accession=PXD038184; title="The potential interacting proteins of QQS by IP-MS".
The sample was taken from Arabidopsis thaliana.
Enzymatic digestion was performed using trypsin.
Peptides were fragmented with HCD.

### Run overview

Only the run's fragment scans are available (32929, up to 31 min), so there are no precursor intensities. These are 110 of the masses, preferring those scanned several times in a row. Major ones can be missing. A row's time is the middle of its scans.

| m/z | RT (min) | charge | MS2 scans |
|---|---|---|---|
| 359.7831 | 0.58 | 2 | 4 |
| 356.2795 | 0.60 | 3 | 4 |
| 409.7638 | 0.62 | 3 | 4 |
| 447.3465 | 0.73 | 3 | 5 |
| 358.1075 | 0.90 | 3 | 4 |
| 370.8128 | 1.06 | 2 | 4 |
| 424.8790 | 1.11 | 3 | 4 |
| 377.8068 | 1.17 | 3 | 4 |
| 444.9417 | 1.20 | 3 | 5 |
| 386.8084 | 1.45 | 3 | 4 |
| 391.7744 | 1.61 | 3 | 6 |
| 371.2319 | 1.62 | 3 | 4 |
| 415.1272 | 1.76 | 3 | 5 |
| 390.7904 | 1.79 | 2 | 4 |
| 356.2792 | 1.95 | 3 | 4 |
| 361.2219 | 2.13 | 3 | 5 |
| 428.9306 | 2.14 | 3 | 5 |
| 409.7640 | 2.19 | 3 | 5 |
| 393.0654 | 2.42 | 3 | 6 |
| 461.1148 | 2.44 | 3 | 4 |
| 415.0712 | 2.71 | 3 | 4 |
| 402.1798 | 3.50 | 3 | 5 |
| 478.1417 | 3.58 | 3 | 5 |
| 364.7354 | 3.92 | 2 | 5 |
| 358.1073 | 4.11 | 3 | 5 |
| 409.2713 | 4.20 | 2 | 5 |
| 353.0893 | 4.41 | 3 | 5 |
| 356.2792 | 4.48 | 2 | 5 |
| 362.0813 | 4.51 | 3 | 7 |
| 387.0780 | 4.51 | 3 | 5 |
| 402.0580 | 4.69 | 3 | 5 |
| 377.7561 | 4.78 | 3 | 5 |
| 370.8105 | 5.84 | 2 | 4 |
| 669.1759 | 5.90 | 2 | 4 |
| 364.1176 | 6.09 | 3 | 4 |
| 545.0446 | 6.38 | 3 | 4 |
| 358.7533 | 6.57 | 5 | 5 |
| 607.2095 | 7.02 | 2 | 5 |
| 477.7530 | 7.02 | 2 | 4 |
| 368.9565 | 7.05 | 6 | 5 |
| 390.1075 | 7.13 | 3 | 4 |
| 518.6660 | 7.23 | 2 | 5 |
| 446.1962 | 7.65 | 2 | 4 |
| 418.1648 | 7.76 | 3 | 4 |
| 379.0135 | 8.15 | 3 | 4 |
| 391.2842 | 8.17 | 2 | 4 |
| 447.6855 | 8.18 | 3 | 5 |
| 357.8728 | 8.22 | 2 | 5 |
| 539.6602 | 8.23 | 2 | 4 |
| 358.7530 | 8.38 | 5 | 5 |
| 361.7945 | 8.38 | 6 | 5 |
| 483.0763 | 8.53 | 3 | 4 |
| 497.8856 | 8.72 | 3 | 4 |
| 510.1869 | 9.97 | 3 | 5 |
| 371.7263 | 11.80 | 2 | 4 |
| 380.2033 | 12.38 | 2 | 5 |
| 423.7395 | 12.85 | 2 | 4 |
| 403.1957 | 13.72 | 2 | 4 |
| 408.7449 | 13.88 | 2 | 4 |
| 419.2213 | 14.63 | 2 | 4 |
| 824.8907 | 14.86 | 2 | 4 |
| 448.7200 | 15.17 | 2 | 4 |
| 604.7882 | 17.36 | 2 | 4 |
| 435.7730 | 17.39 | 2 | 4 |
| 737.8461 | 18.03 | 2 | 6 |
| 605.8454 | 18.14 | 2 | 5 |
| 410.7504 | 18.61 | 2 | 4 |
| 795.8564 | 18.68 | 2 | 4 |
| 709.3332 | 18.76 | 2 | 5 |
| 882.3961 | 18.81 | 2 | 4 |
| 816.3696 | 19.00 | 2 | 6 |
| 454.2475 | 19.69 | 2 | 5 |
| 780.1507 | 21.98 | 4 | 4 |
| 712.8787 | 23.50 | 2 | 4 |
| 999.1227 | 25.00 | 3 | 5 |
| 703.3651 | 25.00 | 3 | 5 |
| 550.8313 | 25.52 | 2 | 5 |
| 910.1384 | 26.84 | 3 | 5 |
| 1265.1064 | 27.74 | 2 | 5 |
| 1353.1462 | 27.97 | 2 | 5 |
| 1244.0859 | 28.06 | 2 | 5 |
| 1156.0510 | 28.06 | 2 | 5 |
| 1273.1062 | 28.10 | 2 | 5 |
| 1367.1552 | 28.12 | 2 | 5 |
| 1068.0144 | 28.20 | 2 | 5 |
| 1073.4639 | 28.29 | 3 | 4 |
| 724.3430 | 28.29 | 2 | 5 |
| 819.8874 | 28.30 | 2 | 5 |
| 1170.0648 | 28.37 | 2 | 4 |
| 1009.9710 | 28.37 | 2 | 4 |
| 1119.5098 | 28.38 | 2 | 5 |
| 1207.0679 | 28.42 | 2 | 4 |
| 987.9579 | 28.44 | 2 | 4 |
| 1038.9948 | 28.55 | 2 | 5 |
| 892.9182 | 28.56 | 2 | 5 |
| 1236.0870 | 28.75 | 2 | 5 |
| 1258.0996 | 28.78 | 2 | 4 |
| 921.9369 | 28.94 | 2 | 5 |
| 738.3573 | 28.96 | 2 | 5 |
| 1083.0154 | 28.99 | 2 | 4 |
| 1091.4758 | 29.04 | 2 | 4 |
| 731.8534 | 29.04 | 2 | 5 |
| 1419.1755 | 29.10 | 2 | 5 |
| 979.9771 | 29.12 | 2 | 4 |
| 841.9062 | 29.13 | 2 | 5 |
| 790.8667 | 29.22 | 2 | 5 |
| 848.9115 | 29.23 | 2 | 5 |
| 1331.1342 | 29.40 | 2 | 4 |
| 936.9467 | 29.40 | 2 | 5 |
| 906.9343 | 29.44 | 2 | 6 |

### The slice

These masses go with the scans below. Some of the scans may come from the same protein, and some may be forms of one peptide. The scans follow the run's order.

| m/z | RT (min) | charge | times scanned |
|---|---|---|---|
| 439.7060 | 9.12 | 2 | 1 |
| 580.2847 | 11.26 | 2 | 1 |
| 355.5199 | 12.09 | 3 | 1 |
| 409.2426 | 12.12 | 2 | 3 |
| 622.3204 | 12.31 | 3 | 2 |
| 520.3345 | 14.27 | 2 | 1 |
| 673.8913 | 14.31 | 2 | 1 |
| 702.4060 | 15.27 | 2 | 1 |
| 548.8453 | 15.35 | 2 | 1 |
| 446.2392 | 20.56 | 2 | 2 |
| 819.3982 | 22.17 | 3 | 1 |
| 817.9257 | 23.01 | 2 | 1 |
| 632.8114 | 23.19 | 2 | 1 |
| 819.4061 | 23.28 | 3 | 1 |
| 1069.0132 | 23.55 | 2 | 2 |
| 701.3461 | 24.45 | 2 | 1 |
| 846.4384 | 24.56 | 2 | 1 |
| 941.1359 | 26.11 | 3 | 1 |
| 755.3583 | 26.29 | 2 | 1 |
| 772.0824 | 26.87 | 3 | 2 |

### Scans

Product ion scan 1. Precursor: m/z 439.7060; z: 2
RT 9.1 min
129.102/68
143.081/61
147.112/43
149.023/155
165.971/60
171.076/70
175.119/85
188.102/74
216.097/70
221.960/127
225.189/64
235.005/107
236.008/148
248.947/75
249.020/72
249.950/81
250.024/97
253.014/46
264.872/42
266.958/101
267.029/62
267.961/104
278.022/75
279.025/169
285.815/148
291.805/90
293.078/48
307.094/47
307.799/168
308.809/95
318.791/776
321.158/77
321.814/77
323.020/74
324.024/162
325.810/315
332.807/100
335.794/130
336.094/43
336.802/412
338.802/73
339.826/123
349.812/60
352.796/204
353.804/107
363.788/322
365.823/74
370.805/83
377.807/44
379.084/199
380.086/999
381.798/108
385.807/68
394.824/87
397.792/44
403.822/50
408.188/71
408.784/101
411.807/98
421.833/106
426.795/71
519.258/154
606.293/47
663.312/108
Peptide: NTGSPTC[+71.0371]K
Estimated confidence: toss-up
Labelled peaks: 147.112 -> y1 | 321.158 -> y2 | 519.258 -> y4 | 606.293 -> y5 | 663.312 -> y6 | 216.097 -> b2 | 129.102 -> y1-H2O | 188.102 -> a2

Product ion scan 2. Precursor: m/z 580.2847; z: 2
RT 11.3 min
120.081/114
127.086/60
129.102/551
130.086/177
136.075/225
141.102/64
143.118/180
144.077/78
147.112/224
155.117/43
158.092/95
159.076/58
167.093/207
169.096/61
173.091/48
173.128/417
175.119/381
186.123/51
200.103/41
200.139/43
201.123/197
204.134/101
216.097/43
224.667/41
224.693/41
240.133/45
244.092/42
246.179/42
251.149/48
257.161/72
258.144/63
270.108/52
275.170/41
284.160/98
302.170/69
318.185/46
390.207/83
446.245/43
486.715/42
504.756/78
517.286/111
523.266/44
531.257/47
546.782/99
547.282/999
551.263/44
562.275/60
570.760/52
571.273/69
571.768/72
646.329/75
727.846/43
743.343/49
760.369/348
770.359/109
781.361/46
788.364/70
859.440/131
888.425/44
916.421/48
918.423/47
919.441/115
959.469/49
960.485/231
Peptide: no peptide assigned

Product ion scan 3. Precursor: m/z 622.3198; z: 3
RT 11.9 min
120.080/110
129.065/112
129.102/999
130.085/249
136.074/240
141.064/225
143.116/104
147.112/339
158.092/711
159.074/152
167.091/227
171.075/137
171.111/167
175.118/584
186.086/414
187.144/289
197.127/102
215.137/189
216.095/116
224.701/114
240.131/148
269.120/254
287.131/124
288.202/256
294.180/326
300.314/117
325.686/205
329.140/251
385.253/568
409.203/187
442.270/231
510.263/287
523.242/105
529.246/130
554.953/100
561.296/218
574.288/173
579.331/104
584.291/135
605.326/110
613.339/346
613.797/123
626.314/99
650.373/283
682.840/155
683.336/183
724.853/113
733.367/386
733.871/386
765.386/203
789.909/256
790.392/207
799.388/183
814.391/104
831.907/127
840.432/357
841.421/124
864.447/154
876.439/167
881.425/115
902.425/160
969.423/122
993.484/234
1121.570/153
Peptide: NATLTNEKEVDAH[+57.0215]PIR
Estimated confidence: toss-up
Other candidates: NATLTNEKEVDAH[+57.0215]PLR [long shot]
I/L variants: identical fragment masses.
Labelled peaks, taking the likeliest candidate: 175.118 -> y1 | 288.202 -> y2 | 385.253 -> y3 | 579.331 -> y4 | 650.373 -> y5 | 325.686 -> y5^2+ | 765.386 -> y6 | 864.447 -> y7 | 993.484 -> y8 | 561.296 -> y9^2+ | 682.840 -> y11^2+ | 733.367 -> y12^2+ | 789.909 -> y13^2+ | 840.432 -> y14^2+ | 186.086 -> b2 | 287.131 -> b3 | 724.853 -> y12-NH3^2+ | 831.907 -> y14-NH3^2+ | 269.120 -> b3-H2O | 158.092 -> a2 | 683.336 -> y11^2+ M+1 | 733.871 -> y12^2+ M+1

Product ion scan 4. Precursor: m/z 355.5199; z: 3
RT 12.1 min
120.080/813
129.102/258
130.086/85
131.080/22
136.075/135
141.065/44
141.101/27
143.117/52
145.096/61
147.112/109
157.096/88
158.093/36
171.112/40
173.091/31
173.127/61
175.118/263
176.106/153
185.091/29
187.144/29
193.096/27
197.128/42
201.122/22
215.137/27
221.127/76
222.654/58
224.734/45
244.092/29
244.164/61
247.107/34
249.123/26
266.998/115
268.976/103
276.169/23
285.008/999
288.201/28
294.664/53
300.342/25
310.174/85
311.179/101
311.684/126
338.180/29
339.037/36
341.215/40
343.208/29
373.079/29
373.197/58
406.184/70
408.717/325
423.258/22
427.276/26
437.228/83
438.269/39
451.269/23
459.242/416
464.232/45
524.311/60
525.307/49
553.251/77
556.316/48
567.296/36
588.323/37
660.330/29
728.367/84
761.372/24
Peptide: FTAD[+57.0215]ELRR
Estimated confidence: likely
Labelled peaks: 175.118 -> y1 | 222.654 -> y3^2+ | 373.197 -> y5^2+ | 408.717 -> y6^2+ | 459.242 -> y7^2+ | 249.123 -> b2 | 158.093 -> y1-NH3 | 427.276 -> y3-NH3 | 556.316 -> y4-NH3 | 728.367 -> y5-NH3 | 221.127 -> a2 | 120.080 -> immonium F

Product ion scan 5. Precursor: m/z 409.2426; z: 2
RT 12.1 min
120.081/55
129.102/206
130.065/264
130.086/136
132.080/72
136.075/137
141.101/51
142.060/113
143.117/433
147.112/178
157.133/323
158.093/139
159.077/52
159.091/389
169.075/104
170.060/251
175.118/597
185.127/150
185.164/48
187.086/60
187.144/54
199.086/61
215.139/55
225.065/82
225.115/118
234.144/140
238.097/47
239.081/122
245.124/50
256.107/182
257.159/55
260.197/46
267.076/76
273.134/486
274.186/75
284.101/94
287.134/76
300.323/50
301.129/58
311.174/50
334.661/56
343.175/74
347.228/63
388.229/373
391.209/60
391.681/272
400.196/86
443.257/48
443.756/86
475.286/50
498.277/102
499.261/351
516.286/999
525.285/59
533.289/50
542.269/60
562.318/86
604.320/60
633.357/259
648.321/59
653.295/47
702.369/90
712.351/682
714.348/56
Peptide: ALASAGISK
Estimated confidence: very likely
Labelled peaks: 147.112 -> y1 | 234.144 -> y2 | 347.228 -> y3 | 475.286 -> y5 | 562.318 -> y6 | 633.357 -> y7 | 185.127 -> b2 | 129.102 -> y1-H2O | 130.086 -> y1-NH3 | 157.133 -> a2

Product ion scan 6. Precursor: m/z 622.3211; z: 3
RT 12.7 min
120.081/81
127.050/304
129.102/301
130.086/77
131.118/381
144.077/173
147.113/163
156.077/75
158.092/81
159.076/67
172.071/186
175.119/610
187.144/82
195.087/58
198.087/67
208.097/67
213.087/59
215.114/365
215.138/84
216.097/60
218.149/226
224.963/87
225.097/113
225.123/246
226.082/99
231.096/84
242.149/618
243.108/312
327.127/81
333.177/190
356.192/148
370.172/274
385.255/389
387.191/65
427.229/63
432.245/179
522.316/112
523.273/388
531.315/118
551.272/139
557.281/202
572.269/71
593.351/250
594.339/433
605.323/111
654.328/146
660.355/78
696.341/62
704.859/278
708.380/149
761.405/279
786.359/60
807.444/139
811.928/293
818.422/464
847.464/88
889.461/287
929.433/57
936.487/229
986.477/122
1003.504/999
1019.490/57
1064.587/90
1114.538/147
Peptide: [+57.0215]-NATLTNEKEVDAHPIR
Estimated confidence: likely
Other candidates: [+57.0215]-NATLTNEKEVDAHPLR [long shot]
I/L variants: identical fragment masses.
Labelled peaks, taking the likeliest candidate: 175.119 -> y1 | 385.255 -> y3 | 522.316 -> y4 | 593.351 -> y5 | 708.380 -> y6 | 807.444 -> y7 | 936.487 -> y8 | 1064.587 -> y9 | 704.859 -> y12^2+ | 761.405 -> y13^2+ | 811.928 -> y14^2+ | 172.071 -> b1 | 243.108 -> b2 | 158.092 -> y1-NH3 | 696.341 -> y12-NH3^2+ | 225.097 -> b2-H2O | 226.082 -> b2-NH3 | 327.127 -> b3-NH3 | 144.077 -> a1 | 215.114 -> a2

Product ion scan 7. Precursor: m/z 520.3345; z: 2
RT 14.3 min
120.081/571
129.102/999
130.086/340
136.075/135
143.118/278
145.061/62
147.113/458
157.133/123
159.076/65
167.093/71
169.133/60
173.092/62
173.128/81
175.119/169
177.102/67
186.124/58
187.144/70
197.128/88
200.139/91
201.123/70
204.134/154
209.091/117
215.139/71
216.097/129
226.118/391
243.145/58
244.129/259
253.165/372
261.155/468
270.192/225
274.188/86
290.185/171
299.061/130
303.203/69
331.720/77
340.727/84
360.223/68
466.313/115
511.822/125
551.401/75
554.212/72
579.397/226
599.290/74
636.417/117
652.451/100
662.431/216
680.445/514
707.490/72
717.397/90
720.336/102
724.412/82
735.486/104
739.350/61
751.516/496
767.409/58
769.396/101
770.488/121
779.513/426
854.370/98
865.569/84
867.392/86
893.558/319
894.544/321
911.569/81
Peptide: IRPVLTVNK
Estimated confidence: near certain
Labelled peaks: 147.113 -> y1 | 261.155 -> y2 | 360.223 -> y3 | 270.192 -> b2 | 466.313 -> b4 | 579.397 -> b5 | 680.445 -> b6 | 340.727 -> b6^2+ | 779.513 -> b7 | 893.558 -> b8 | 129.102 -> y1-H2O | 130.086 -> y1-NH3 | 243.145 -> y2-H2O | 244.129 -> y2-NH3 | 253.165 -> b2-NH3 | 662.431 -> b6-H2O | 331.720 -> b6-H2O^2+ | 551.401 -> a5 | 652.451 -> a6 | 751.516 -> a7 | 511.822 -> precursor-NH3^2+

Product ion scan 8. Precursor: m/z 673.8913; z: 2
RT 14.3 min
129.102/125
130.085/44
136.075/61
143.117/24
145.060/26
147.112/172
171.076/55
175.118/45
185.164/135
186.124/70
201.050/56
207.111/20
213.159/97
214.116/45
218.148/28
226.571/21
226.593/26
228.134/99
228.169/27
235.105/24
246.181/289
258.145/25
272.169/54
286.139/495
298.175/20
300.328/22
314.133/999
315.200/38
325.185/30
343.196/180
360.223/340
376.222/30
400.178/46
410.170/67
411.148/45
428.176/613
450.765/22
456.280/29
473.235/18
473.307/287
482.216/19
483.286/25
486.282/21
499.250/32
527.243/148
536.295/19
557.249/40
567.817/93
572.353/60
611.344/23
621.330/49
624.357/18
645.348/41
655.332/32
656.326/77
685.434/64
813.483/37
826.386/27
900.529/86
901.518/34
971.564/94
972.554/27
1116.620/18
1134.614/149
Peptide: VIYASQITAKPR
Estimated confidence: near certain
Labelled peaks: 175.118 -> y1 | 272.169 -> y2 | 572.353 -> y5 | 685.434 -> y6 | 813.483 -> y7 | 900.529 -> y8 | 450.765 -> y8^2+ | 971.564 -> y9 | 486.282 -> y9^2+ | 1134.614 -> y10 | 567.817 -> y10^2+ | 624.357 -> y11^2+ | 213.159 -> b2 | 376.222 -> b3 | 1116.620 -> y10-H2O | 185.164 -> a2 | 136.075 -> immonium Y

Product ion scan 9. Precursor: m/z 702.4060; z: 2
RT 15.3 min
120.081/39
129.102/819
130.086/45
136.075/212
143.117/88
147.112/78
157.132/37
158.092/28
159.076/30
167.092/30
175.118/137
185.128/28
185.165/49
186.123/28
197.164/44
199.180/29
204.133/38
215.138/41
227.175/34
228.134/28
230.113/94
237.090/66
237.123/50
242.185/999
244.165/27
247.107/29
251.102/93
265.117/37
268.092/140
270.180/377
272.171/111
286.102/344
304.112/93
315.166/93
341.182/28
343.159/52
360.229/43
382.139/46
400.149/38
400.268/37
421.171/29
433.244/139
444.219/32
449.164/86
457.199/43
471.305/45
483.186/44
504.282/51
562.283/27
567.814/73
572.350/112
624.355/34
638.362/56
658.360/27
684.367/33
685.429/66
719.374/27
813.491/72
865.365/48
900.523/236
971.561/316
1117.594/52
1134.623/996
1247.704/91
Against scan 8, the neutral mass is about 57.03 Da heavier. The peaks in common include that scan's y5, y6, y7, y8, y9, y10, y10^2+ and y11^2+. Moved by the same mass: scan 8's b3 to 433.244.
Peptide: [+57.0215]-VIYASQITAKPR
Estimated confidence: likely
Labelled peaks: 175.118 -> y1 | 272.171 -> y2 | 400.268 -> y3 | 471.305 -> y4 | 572.350 -> y5 | 685.429 -> y6 | 813.491 -> y7 | 900.523 -> y8 | 971.561 -> y9 | 1134.623 -> y10 | 567.814 -> y10^2+ | 1247.704 -> y11 | 624.355 -> y11^2+ | 270.180 -> b2 | 433.244 -> b3 | 504.282 -> b4 | 719.374 -> b6 | 158.092 -> y1-NH3 | 1117.594 -> y10-NH3 | 129.102 -> a1 | 242.185 -> a2 | 159.076 -> int(AS) | 215.138 -> int(IT) | 136.075 -> immonium Y

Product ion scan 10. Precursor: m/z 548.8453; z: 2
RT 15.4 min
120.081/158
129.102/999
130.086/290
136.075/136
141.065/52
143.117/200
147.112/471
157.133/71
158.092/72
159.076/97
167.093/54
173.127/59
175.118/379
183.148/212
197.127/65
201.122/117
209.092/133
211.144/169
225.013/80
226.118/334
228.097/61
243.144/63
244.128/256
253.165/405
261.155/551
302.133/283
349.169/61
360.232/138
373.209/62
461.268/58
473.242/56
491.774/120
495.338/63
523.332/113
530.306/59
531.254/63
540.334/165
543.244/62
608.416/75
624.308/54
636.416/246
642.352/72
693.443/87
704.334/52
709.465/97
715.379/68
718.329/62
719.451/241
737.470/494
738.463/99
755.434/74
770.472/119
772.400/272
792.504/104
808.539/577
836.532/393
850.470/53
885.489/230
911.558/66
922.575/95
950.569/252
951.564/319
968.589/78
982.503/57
Against scan 7, the neutral mass is about 57.02 Da heavier. Shared peaks include scan 7's y1 and y2. Moved by the same mass: scan 7's b4 to 523.332, b5 to 636.416, b7 to 836.532, b8 to 950.569.
Peptide: [+57.0215]-IRPVLTVNK
Estimated confidence: toss-up
Labelled peaks: 147.112 -> y1 | 261.155 -> y2 | 461.268 -> y4 | 770.472 -> y7 | 523.332 -> b4 | 636.416 -> b5 | 836.532 -> b7 | 950.569 -> b8 | 129.102 -> y1-H2O | 130.086 -> y1-NH3 | 243.144 -> y2-H2O | 244.128 -> y2-NH3 | 253.165 -> b4-H2O^2+ | 719.451 -> b6-H2O | 360.232 -> b6-H2O^2+ | 143.117 -> a1 | 495.338 -> a4 | 808.539 -> a7 | 922.575 -> a8 | 540.334 -> precursor-NH3^2+

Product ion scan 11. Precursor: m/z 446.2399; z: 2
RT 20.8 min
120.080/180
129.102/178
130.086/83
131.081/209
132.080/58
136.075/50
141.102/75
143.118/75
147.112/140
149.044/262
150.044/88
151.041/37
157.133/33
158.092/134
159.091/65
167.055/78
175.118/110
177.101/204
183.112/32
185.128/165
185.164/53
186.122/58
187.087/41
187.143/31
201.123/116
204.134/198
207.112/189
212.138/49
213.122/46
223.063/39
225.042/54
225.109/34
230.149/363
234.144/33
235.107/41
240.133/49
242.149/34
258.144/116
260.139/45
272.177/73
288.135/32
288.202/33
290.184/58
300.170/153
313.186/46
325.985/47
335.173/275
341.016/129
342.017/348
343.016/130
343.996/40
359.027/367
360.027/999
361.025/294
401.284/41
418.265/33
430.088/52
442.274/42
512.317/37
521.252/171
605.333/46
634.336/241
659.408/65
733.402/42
Peptide: [+57.0215]-TVIWMGK
Estimated confidence: very likely
Labelled peaks: 147.112 -> y1 | 204.134 -> y2 | 335.173 -> y3 | 521.252 -> y4 | 634.336 -> y5 | 733.402 -> y6 | 258.144 -> b2 | 129.102 -> y1-H2O | 130.086 -> y1-NH3 | 186.122 -> y2-H2O | 240.133 -> b2-H2O | 131.081 -> a1 | 230.149 -> a2 | 159.091 -> immonium W

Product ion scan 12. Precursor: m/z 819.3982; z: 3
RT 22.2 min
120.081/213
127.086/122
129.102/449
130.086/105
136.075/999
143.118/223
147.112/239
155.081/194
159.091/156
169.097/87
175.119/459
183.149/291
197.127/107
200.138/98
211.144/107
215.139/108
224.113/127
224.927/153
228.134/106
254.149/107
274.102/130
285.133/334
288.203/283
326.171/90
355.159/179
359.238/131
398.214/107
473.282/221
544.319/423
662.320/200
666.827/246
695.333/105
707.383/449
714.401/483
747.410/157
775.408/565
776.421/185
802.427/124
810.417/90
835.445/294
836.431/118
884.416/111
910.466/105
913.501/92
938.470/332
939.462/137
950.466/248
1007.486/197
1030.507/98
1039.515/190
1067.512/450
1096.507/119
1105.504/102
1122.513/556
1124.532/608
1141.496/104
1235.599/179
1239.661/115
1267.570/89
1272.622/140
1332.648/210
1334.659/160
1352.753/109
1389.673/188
Peptide: YRVENLYEGPLD[+57.0215]DQYANAIR
Estimated confidence: toss-up
Other candidates: YRVENLYEGPLDD[+57.0215]QYANAIR [long shot]
Same sequence; the site is what is uncertain.
Labelled peaks, taking the likeliest candidate: 175.119 -> y1 | 288.203 -> y2 | 359.238 -> y3 | 473.282 -> y4 | 544.319 -> y5 | 707.383 -> y6 | 835.445 -> y7 | 950.466 -> y8 | 1122.513 -> y9 | 1235.599 -> y10 | 1332.648 -> y11 | 666.827 -> y11^2+ | 1389.673 -> y12 | 695.333 -> y12^2+ | 662.320 -> b5 | 775.408 -> b6 | 938.470 -> b7 | 1067.512 -> b8 | 1124.532 -> b9 | 1334.659 -> b11 | 747.410 -> a6 | 1039.515 -> a8 | 127.086 -> int(GP-CO) | 155.081 -> int(GP) | 183.149 -> int(PL-CO) | 200.138 -> int(NL-CO) | 211.144 -> int(PL) | 228.134 -> int(NL) | 136.075 -> immonium Y

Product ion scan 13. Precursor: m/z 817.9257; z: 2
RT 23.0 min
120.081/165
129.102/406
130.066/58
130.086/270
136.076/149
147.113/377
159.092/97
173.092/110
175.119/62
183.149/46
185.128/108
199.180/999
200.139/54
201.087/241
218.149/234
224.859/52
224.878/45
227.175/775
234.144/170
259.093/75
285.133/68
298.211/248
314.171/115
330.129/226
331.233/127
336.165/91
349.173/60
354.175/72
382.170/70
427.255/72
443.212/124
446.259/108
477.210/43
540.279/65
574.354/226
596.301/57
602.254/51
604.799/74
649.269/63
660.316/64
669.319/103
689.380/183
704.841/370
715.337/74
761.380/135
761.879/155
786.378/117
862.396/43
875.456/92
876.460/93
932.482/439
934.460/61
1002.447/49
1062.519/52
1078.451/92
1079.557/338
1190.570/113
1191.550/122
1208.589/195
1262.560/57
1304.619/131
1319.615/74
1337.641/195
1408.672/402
Peptide: ILAEEFGWDKDLAK
Estimated confidence: near certain
Labelled peaks: 147.113 -> y1 | 218.149 -> y2 | 331.233 -> y3 | 446.259 -> y4 | 574.354 -> y5 | 689.380 -> y6 | 875.456 -> y7 | 932.482 -> y8 | 1079.557 -> y9 | 540.279 -> y9^2+ | 1208.589 -> y10 | 604.799 -> y10^2+ | 1337.641 -> y11 | 669.319 -> y11^2+ | 1408.672 -> y12 | 704.841 -> y12^2+ | 761.380 -> y13^2+ | 227.175 -> b2 | 298.211 -> b3 | 427.255 -> b4 | 1304.619 -> b11 | 129.102 -> y1-H2O | 130.086 -> y1-NH3 | 200.139 -> y2-H2O | 1062.519 -> y9-NH3 | 1319.615 -> y11-H2O | 660.316 -> y11-H2O^2+ | 199.180 -> a2 | 173.092 -> int(AE-CO) | 185.128 -> int(LA) | 201.087 -> int(AE) | 259.093 -> int(EE) | 314.171 -> int(LAE) | 330.129 -> int(AEE) | 443.212 -> int(LAEE) | 120.081 -> immonium F | 159.092 -> immonium W | 761.879 -> y13^2+ M+1 | 876.460 -> y7 M+1

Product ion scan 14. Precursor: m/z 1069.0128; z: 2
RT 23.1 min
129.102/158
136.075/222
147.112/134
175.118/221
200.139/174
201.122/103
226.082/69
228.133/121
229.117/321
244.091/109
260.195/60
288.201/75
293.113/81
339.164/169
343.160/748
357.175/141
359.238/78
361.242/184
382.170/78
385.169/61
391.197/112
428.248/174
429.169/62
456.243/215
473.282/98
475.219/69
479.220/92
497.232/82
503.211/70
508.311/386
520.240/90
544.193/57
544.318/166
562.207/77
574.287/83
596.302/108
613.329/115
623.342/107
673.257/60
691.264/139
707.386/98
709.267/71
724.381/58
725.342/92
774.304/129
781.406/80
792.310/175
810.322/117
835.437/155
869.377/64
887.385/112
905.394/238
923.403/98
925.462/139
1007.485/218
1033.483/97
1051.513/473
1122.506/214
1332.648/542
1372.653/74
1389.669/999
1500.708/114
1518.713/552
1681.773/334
Peptide: VENLYEGPLDD[+57.0215]QYANAIR
Estimated confidence: likely
Labelled peaks: 175.118 -> y1 | 288.201 -> y2 | 359.238 -> y3 | 473.282 -> y4 | 544.318 -> y5 | 707.386 -> y6 | 835.437 -> y7 | 1007.485 -> y8 | 1122.506 -> y9 | 1332.648 -> y11 | 1389.669 -> y12 | 1518.713 -> y13 | 1681.773 -> y14 | 229.117 -> b2 | 343.160 -> b3 | 456.243 -> b4 | 1372.653 -> y12-NH3 | 1500.708 -> y13-H2O | 201.122 -> a2 | 428.248 -> a4 | 200.139 -> int(NL-CO) | 226.082 -> int(EN-H2O) | 228.133 -> int(NL) | 244.091 -> int(EN) | 293.113 -> int(YE) | 339.164 -> int(ENL-H2O) | 357.175 -> int(ENL) | 391.197 -> int(NLY) | 520.240 -> int(ENLY) | 136.075 -> immonium Y

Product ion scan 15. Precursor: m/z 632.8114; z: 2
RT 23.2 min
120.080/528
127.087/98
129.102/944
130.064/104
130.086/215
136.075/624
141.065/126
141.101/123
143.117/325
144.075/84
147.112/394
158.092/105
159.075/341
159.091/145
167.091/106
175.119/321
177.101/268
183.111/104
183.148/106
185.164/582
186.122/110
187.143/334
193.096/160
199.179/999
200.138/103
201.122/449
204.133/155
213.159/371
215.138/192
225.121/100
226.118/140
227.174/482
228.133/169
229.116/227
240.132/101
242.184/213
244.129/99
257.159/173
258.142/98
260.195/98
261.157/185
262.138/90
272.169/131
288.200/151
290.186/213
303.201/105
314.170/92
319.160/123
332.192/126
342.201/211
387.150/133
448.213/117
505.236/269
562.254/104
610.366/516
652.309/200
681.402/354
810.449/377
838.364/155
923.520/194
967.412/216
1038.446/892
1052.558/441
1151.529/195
Relative to scan 13, this peptide measures about 370.23 Da lighter. Shared peaks include scan 13's b2 and y1. Moved by the same mass: scan 13's y7 to 505.236 (y4 here), y10 to 838.364 (y6 here), y11 to 967.412 (y7 here), y12 to 1038.446 (y8 here).
Peptide: ILAEE[+57.0215]FGWDK
Estimated confidence: likely
Labelled peaks: 147.112 -> y1 | 262.138 -> y2 | 448.213 -> y3 | 505.236 -> y4 | 652.309 -> y5 | 838.364 -> y6 | 967.412 -> y7 | 1038.446 -> y8 | 1151.529 -> y9 | 227.174 -> b2 | 129.102 -> y1-H2O | 130.086 -> y1-NH3 | 244.129 -> y2-H2O | 199.179 -> a2 | 314.170 -> int(LAE) | 387.150 -> int(AEE[+57.0215]) | 120.080 -> immonium F | 159.091 -> immonium W

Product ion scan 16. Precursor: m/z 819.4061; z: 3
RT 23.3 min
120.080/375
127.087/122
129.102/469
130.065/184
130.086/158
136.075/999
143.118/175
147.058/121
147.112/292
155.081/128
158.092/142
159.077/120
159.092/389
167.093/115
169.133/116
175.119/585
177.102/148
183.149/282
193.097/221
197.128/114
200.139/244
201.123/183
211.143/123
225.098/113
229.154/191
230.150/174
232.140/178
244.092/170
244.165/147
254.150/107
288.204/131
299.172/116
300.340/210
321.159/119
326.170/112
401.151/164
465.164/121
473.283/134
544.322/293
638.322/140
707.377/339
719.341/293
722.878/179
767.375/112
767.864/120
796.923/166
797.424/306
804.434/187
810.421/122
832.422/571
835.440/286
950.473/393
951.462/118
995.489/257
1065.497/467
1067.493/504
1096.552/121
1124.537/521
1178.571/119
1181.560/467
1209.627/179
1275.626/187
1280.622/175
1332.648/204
Peptide: [+57.0215]-YRVENLYEGPLDDQYANAIR
Estimated confidence: long shot
Other candidates: YRVE[+57.0215]NLYEGPLDDQYANAIR [long shot]
Same sequence; the site is what is uncertain.
Labelled peaks, taking the likeliest candidate: 175.119 -> y1 | 288.204 -> y2 | 473.283 -> y4 | 544.322 -> y5 | 707.377 -> y6 | 835.440 -> y7 | 950.473 -> y8 | 1065.497 -> y9 | 1178.571 -> y10 | 1275.626 -> y11 | 638.322 -> y11^2+ | 1332.648 -> y12 | 719.341 -> b5 | 832.422 -> b6 | 995.489 -> b7 | 1124.537 -> b8 | 1181.560 -> b9 | 158.092 -> y1-NH3 | 193.097 -> a1 | 804.434 -> a6 | 127.087 -> int(GP-CO) | 155.081 -> int(GP) | 183.149 -> int(PL-CO) | 211.143 -> int(PL) | 244.092 -> int(EN) | 299.172 -> int(NAI) | 326.170 -> int(PLD) | 136.075 -> immonium Y

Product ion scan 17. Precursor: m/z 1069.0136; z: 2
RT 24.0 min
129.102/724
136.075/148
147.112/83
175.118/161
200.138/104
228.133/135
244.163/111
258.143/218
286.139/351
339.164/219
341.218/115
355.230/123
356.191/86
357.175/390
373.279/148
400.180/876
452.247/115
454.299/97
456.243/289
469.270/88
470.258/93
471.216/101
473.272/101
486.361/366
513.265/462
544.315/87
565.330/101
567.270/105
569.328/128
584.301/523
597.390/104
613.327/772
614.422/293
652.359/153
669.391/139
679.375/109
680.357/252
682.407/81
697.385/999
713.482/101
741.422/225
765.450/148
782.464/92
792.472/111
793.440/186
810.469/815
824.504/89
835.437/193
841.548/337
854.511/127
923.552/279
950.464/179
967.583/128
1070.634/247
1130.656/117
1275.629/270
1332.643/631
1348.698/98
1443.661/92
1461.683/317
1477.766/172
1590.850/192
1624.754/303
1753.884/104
Peptide: [+57.0215]-VENLYEGPLDDQYANAIR
Estimated confidence: toss-up
Other candidates: VE[+57.0215]NLYEGPLDDQYANAIR [long shot]
Same sequence; the site is what is uncertain.
Labelled peaks, taking the likeliest candidate: 175.118 -> y1 | 544.315 -> y5 | 835.437 -> y7 | 950.464 -> y8 | 1275.629 -> y11 | 1332.643 -> y12 | 1461.683 -> y13 | 1624.754 -> y14 | 286.139 -> b2 | 400.180 -> b3 | 513.265 -> b4 | 129.102 -> a1 | 258.143 -> a2 | 339.164 -> int(ENL-H2O) | 357.175 -> int(ENL) | 136.075 -> immonium Y

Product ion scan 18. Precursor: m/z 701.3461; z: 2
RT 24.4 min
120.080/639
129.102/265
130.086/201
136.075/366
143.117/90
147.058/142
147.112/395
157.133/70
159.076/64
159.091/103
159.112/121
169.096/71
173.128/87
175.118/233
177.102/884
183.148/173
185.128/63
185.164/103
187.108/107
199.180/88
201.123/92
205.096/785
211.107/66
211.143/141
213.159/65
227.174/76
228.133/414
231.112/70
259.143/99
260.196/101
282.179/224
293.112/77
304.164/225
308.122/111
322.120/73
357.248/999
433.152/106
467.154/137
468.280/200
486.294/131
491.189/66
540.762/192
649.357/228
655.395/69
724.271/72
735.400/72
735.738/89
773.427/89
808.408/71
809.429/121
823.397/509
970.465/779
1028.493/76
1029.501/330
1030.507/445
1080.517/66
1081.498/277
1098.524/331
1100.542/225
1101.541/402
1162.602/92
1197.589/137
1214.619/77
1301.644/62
Peptide: GFVQFC[+71.0371]YEPIK
Estimated confidence: very likely
Labelled peaks: 147.112 -> y1 | 260.196 -> y2 | 357.248 -> y3 | 486.294 -> y4 | 649.357 -> y5 | 823.397 -> y6 | 970.465 -> y7 | 1098.524 -> y8 | 1197.589 -> y9 | 205.096 -> b2 | 304.164 -> b3 | 129.102 -> y1-H2O | 130.086 -> y1-NH3 | 468.280 -> y4-H2O | 1080.517 -> y8-H2O | 1081.498 -> y8-NH3 | 540.762 -> y8-H2O^2+ | 177.102 -> a2 | 183.148 -> int(PI-CO) | 211.143 -> int(PI) | 228.133 -> int(VQ) | 293.112 -> int(YE) | 322.120 -> int(FC[+71.0371]) | 467.154 -> int(C[+71.0371]YE) | 120.080 -> immonium F | 136.075 -> immonium Y

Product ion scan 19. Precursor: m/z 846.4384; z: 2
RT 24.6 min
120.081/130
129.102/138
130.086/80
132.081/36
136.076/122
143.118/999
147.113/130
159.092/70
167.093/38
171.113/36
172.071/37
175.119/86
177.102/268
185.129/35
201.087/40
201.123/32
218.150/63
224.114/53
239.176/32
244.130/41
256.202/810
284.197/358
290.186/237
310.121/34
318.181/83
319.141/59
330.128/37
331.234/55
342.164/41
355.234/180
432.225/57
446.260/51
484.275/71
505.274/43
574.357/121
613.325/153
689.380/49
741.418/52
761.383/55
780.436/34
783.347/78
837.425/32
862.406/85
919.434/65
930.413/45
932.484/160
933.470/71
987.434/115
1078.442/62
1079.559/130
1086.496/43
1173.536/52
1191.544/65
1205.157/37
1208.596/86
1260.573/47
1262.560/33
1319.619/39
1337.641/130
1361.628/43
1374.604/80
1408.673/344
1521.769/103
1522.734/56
Compared with scan 13, the neutral mass is about 57.03 Da heavier. Recurring here: that scan's y5, y6, y8, y9, y10, y11, y12 and y13^2+. Moved by the same mass: scan 13's b2 to 284.197, b3 to 355.234, b4 to 484.275, b11 to 1361.628.
Peptide: [+57.0215]-ILAEEFGWDKDLAK
Estimated confidence: very likely
Labelled peaks: 147.113 -> y1 | 218.150 -> y2 | 331.234 -> y3 | 446.260 -> y4 | 574.357 -> y5 | 689.380 -> y6 | 932.484 -> y8 | 1079.559 -> y9 | 1208.596 -> y10 | 1337.641 -> y11 | 1408.673 -> y12 | 1521.769 -> y13 | 761.383 -> y13^2+ | 171.113 -> b1 | 284.197 -> b2 | 355.234 -> b3 | 484.275 -> b4 | 613.325 -> b5 | 1361.628 -> b11 | 129.102 -> y1-H2O | 130.086 -> y1-NH3 | 201.123 -> y2-NH3 | 1319.619 -> y11-H2O | 143.118 -> a1 | 256.202 -> a2 | 837.425 -> precursor-H2O^2+ | 185.129 -> int(LA) | 201.087 -> int(AE) | 244.130 -> int(DK) | 330.128 -> int(AEE) | 120.081 -> immonium F | 159.092 -> immonium W

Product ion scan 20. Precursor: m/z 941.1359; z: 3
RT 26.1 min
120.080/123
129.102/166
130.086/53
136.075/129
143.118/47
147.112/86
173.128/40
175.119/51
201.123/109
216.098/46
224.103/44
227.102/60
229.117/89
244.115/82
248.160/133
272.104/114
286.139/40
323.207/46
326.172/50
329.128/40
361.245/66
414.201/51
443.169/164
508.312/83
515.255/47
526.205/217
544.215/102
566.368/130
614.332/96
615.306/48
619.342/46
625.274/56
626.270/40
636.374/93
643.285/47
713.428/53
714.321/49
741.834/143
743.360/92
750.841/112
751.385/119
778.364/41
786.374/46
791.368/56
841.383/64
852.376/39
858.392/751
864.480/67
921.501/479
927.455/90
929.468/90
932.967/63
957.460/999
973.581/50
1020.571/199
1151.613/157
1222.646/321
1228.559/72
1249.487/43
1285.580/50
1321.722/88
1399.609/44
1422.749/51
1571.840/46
Peptide: RQETVEDVPC[+71.0371]GNTVAMVGLDQFITK
Estimated confidence: likely
Labelled peaks: 147.112 -> y1 | 248.160 -> y2 | 361.245 -> y3 | 508.312 -> y4 | 636.374 -> y5 | 864.480 -> y7 | 921.501 -> y8 | 1020.571 -> y9 | 1151.613 -> y10 | 1222.646 -> y11 | 1321.722 -> y12 | 1422.749 -> y13 | 932.967 -> y17^2+ | 515.255 -> b4 | 614.332 -> b5 | 743.360 -> b6 | 858.392 -> b7 | 957.460 -> b8 | 1228.559 -> b10 | 1285.580 -> b11 | 643.285 -> b11^2+ | 1399.609 -> b12 | 750.841 -> b13^2+ | 129.102 -> y1-H2O | 130.086 -> y1-NH3 | 619.342 -> y5-NH3 | 741.834 -> b13-H2O^2+ | 791.368 -> b14-H2O^2+ | 929.468 -> a8 | 173.128 -> int(TV-CO) | 201.123 -> int(TV) | 216.098 -> int(NT) | 229.117 -> int(VE) | 272.104 -> int(PC[+71.0371]) | 286.139 -> int(GLD) | 329.128 -> int(PC[+71.0371]G) | 443.169 -> int(PC[+71.0371]GN) | 544.215 -> int(PC[+71.0371]GNT) | 120.080 -> immonium F

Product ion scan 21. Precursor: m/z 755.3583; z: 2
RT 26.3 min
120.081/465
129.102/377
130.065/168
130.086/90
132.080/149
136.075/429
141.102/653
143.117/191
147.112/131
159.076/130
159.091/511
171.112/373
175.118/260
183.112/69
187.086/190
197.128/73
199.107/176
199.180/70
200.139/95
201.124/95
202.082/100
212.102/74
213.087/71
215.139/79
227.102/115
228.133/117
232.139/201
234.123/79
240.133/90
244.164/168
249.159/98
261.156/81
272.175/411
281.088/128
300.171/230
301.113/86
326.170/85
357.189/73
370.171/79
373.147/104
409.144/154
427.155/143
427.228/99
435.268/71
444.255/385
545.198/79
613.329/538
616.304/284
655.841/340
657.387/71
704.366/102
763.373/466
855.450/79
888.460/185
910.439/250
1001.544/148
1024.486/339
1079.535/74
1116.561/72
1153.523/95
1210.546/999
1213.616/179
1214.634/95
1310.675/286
Peptide: LWGENFFD[+57.0215]PATR
Estimated confidence: very likely
Labelled peaks: 175.118 -> y1 | 444.255 -> y4 | 616.304 -> y5 | 763.373 -> y6 | 910.439 -> y7 | 1024.486 -> y8 | 1153.523 -> y9 | 1210.546 -> y10 | 300.171 -> b2 | 357.189 -> b3 | 427.228 -> y4-NH3 | 272.175 -> a2 | 301.113 -> int(GEN) | 373.147 -> int(WGE) | 120.081 -> immonium F | 159.091 -> immonium W

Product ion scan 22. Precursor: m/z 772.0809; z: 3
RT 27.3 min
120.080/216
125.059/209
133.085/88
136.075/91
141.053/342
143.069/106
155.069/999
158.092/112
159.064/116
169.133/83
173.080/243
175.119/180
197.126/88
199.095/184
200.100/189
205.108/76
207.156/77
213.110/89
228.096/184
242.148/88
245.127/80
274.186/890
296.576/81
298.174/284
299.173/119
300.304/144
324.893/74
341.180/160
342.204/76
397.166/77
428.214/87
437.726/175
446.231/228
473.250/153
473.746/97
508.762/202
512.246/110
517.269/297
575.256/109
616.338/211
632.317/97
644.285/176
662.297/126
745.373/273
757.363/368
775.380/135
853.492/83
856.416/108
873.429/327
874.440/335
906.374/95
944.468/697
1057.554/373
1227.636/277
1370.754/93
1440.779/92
Peptide: [+57.0215]-STLTDSLVAAAGIIAQEVAGDVR
Estimated confidence: likely
Labelled peaks: 175.119 -> y1 | 274.186 -> y2 | 446.231 -> y4 | 517.269 -> y5 | 616.338 -> y6 | 745.373 -> y7 | 873.429 -> y8 | 944.468 -> y9 | 1057.554 -> y10 | 1227.636 -> y12 | 1440.779 -> y15 | 575.256 -> b5 | 662.297 -> b6 | 775.380 -> b7 | 874.440 -> b8 | 1370.754 -> b14 | 158.092 -> y1-NH3 | 856.416 -> y8-NH3 | 428.214 -> y8-H2O^2+ | 228.096 -> b2-H2O | 341.180 -> b3-H2O | 644.285 -> b6-H2O | 757.363 -> b7-H2O | 200.100 -> int(AQ) | 242.148 -> int(VAA)

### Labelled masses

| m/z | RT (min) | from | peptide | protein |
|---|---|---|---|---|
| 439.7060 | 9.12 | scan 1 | NTGSPTC[+71.0371]K (only a guess) | LOS1, if the peptide is right |
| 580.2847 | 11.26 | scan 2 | unknown | - |
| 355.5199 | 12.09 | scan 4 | FTAD[+57.0215]ELRR (uncertain) | LOS1, if the peptide is right |
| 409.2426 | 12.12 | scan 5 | ALASAGISK | KAS2 |
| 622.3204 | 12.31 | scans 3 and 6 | [+57.0215]-NATLTNEKEVDAHPIR (I or L uncertain) | LOS1 |
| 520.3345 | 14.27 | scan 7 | IRPVLTVNK | LOS1 |
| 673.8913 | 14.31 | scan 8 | VIYASQITAKPR | LOS1 |
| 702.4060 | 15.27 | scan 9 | [+57.0215]-VIYASQITAKPR (uncertain) | LOS1, if the peptide is right |
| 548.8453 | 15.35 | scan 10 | [+57.0215]-IRPVLTVNK (uncertain) | LOS1, if the peptide is right |
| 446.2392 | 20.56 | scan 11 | [+57.0215]-TVIWMGK | LOS1 |
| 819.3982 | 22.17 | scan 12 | YRVENLYEGPLD[+57.0215]DQYANAIR (only a guess) | LOS1, if the peptide is right |
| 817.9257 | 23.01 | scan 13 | ILAEEFGWDKDLAK | LOS1 |
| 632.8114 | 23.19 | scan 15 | ILAEE[+57.0215]FGWDK (uncertain) | LOS1, if the peptide is right |
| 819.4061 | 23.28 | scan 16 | [+57.0215]-YRVENLYEGPLDDQYANAIR (only a guess) | LOS1, if the peptide is right |
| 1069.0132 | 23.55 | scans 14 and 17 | VENLYEGPLDD[+57.0215]QYANAIR (uncertain) | LOS1, if the peptide is right |
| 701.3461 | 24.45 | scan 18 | GFVQFC[+71.0371]YEPIK | LOS1 |
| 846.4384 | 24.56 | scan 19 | [+57.0215]-ILAEEFGWDKDLAK | LOS1 |
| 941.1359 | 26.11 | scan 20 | RQETVEDVPC[+71.0371]GNTVAMVGLDQFITK (uncertain) | LOS1, if the peptide is right |
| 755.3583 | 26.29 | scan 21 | LWGENFFD[+57.0215]PATR | LOS1 |
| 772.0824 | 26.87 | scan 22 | [+57.0215]-STLTDSLVAAAGIIAQEVAGDVR (uncertain) | LOS1, if the peptide is right |

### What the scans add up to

- Scans 6, 7, 8, 11, 13, 18, 19 and 21: 7 peptides of Elongation factor 2 (LOS1, Q9ASR1). These scans cover residues 151-159, 244-255, 270-280, 432-438, 464-479, 619-632 and 713-724 of its 843 residues. Scans 1, 3, 4, 9, 10, 12, 14, 15, 16, 17, 20 and 22 may belong here too.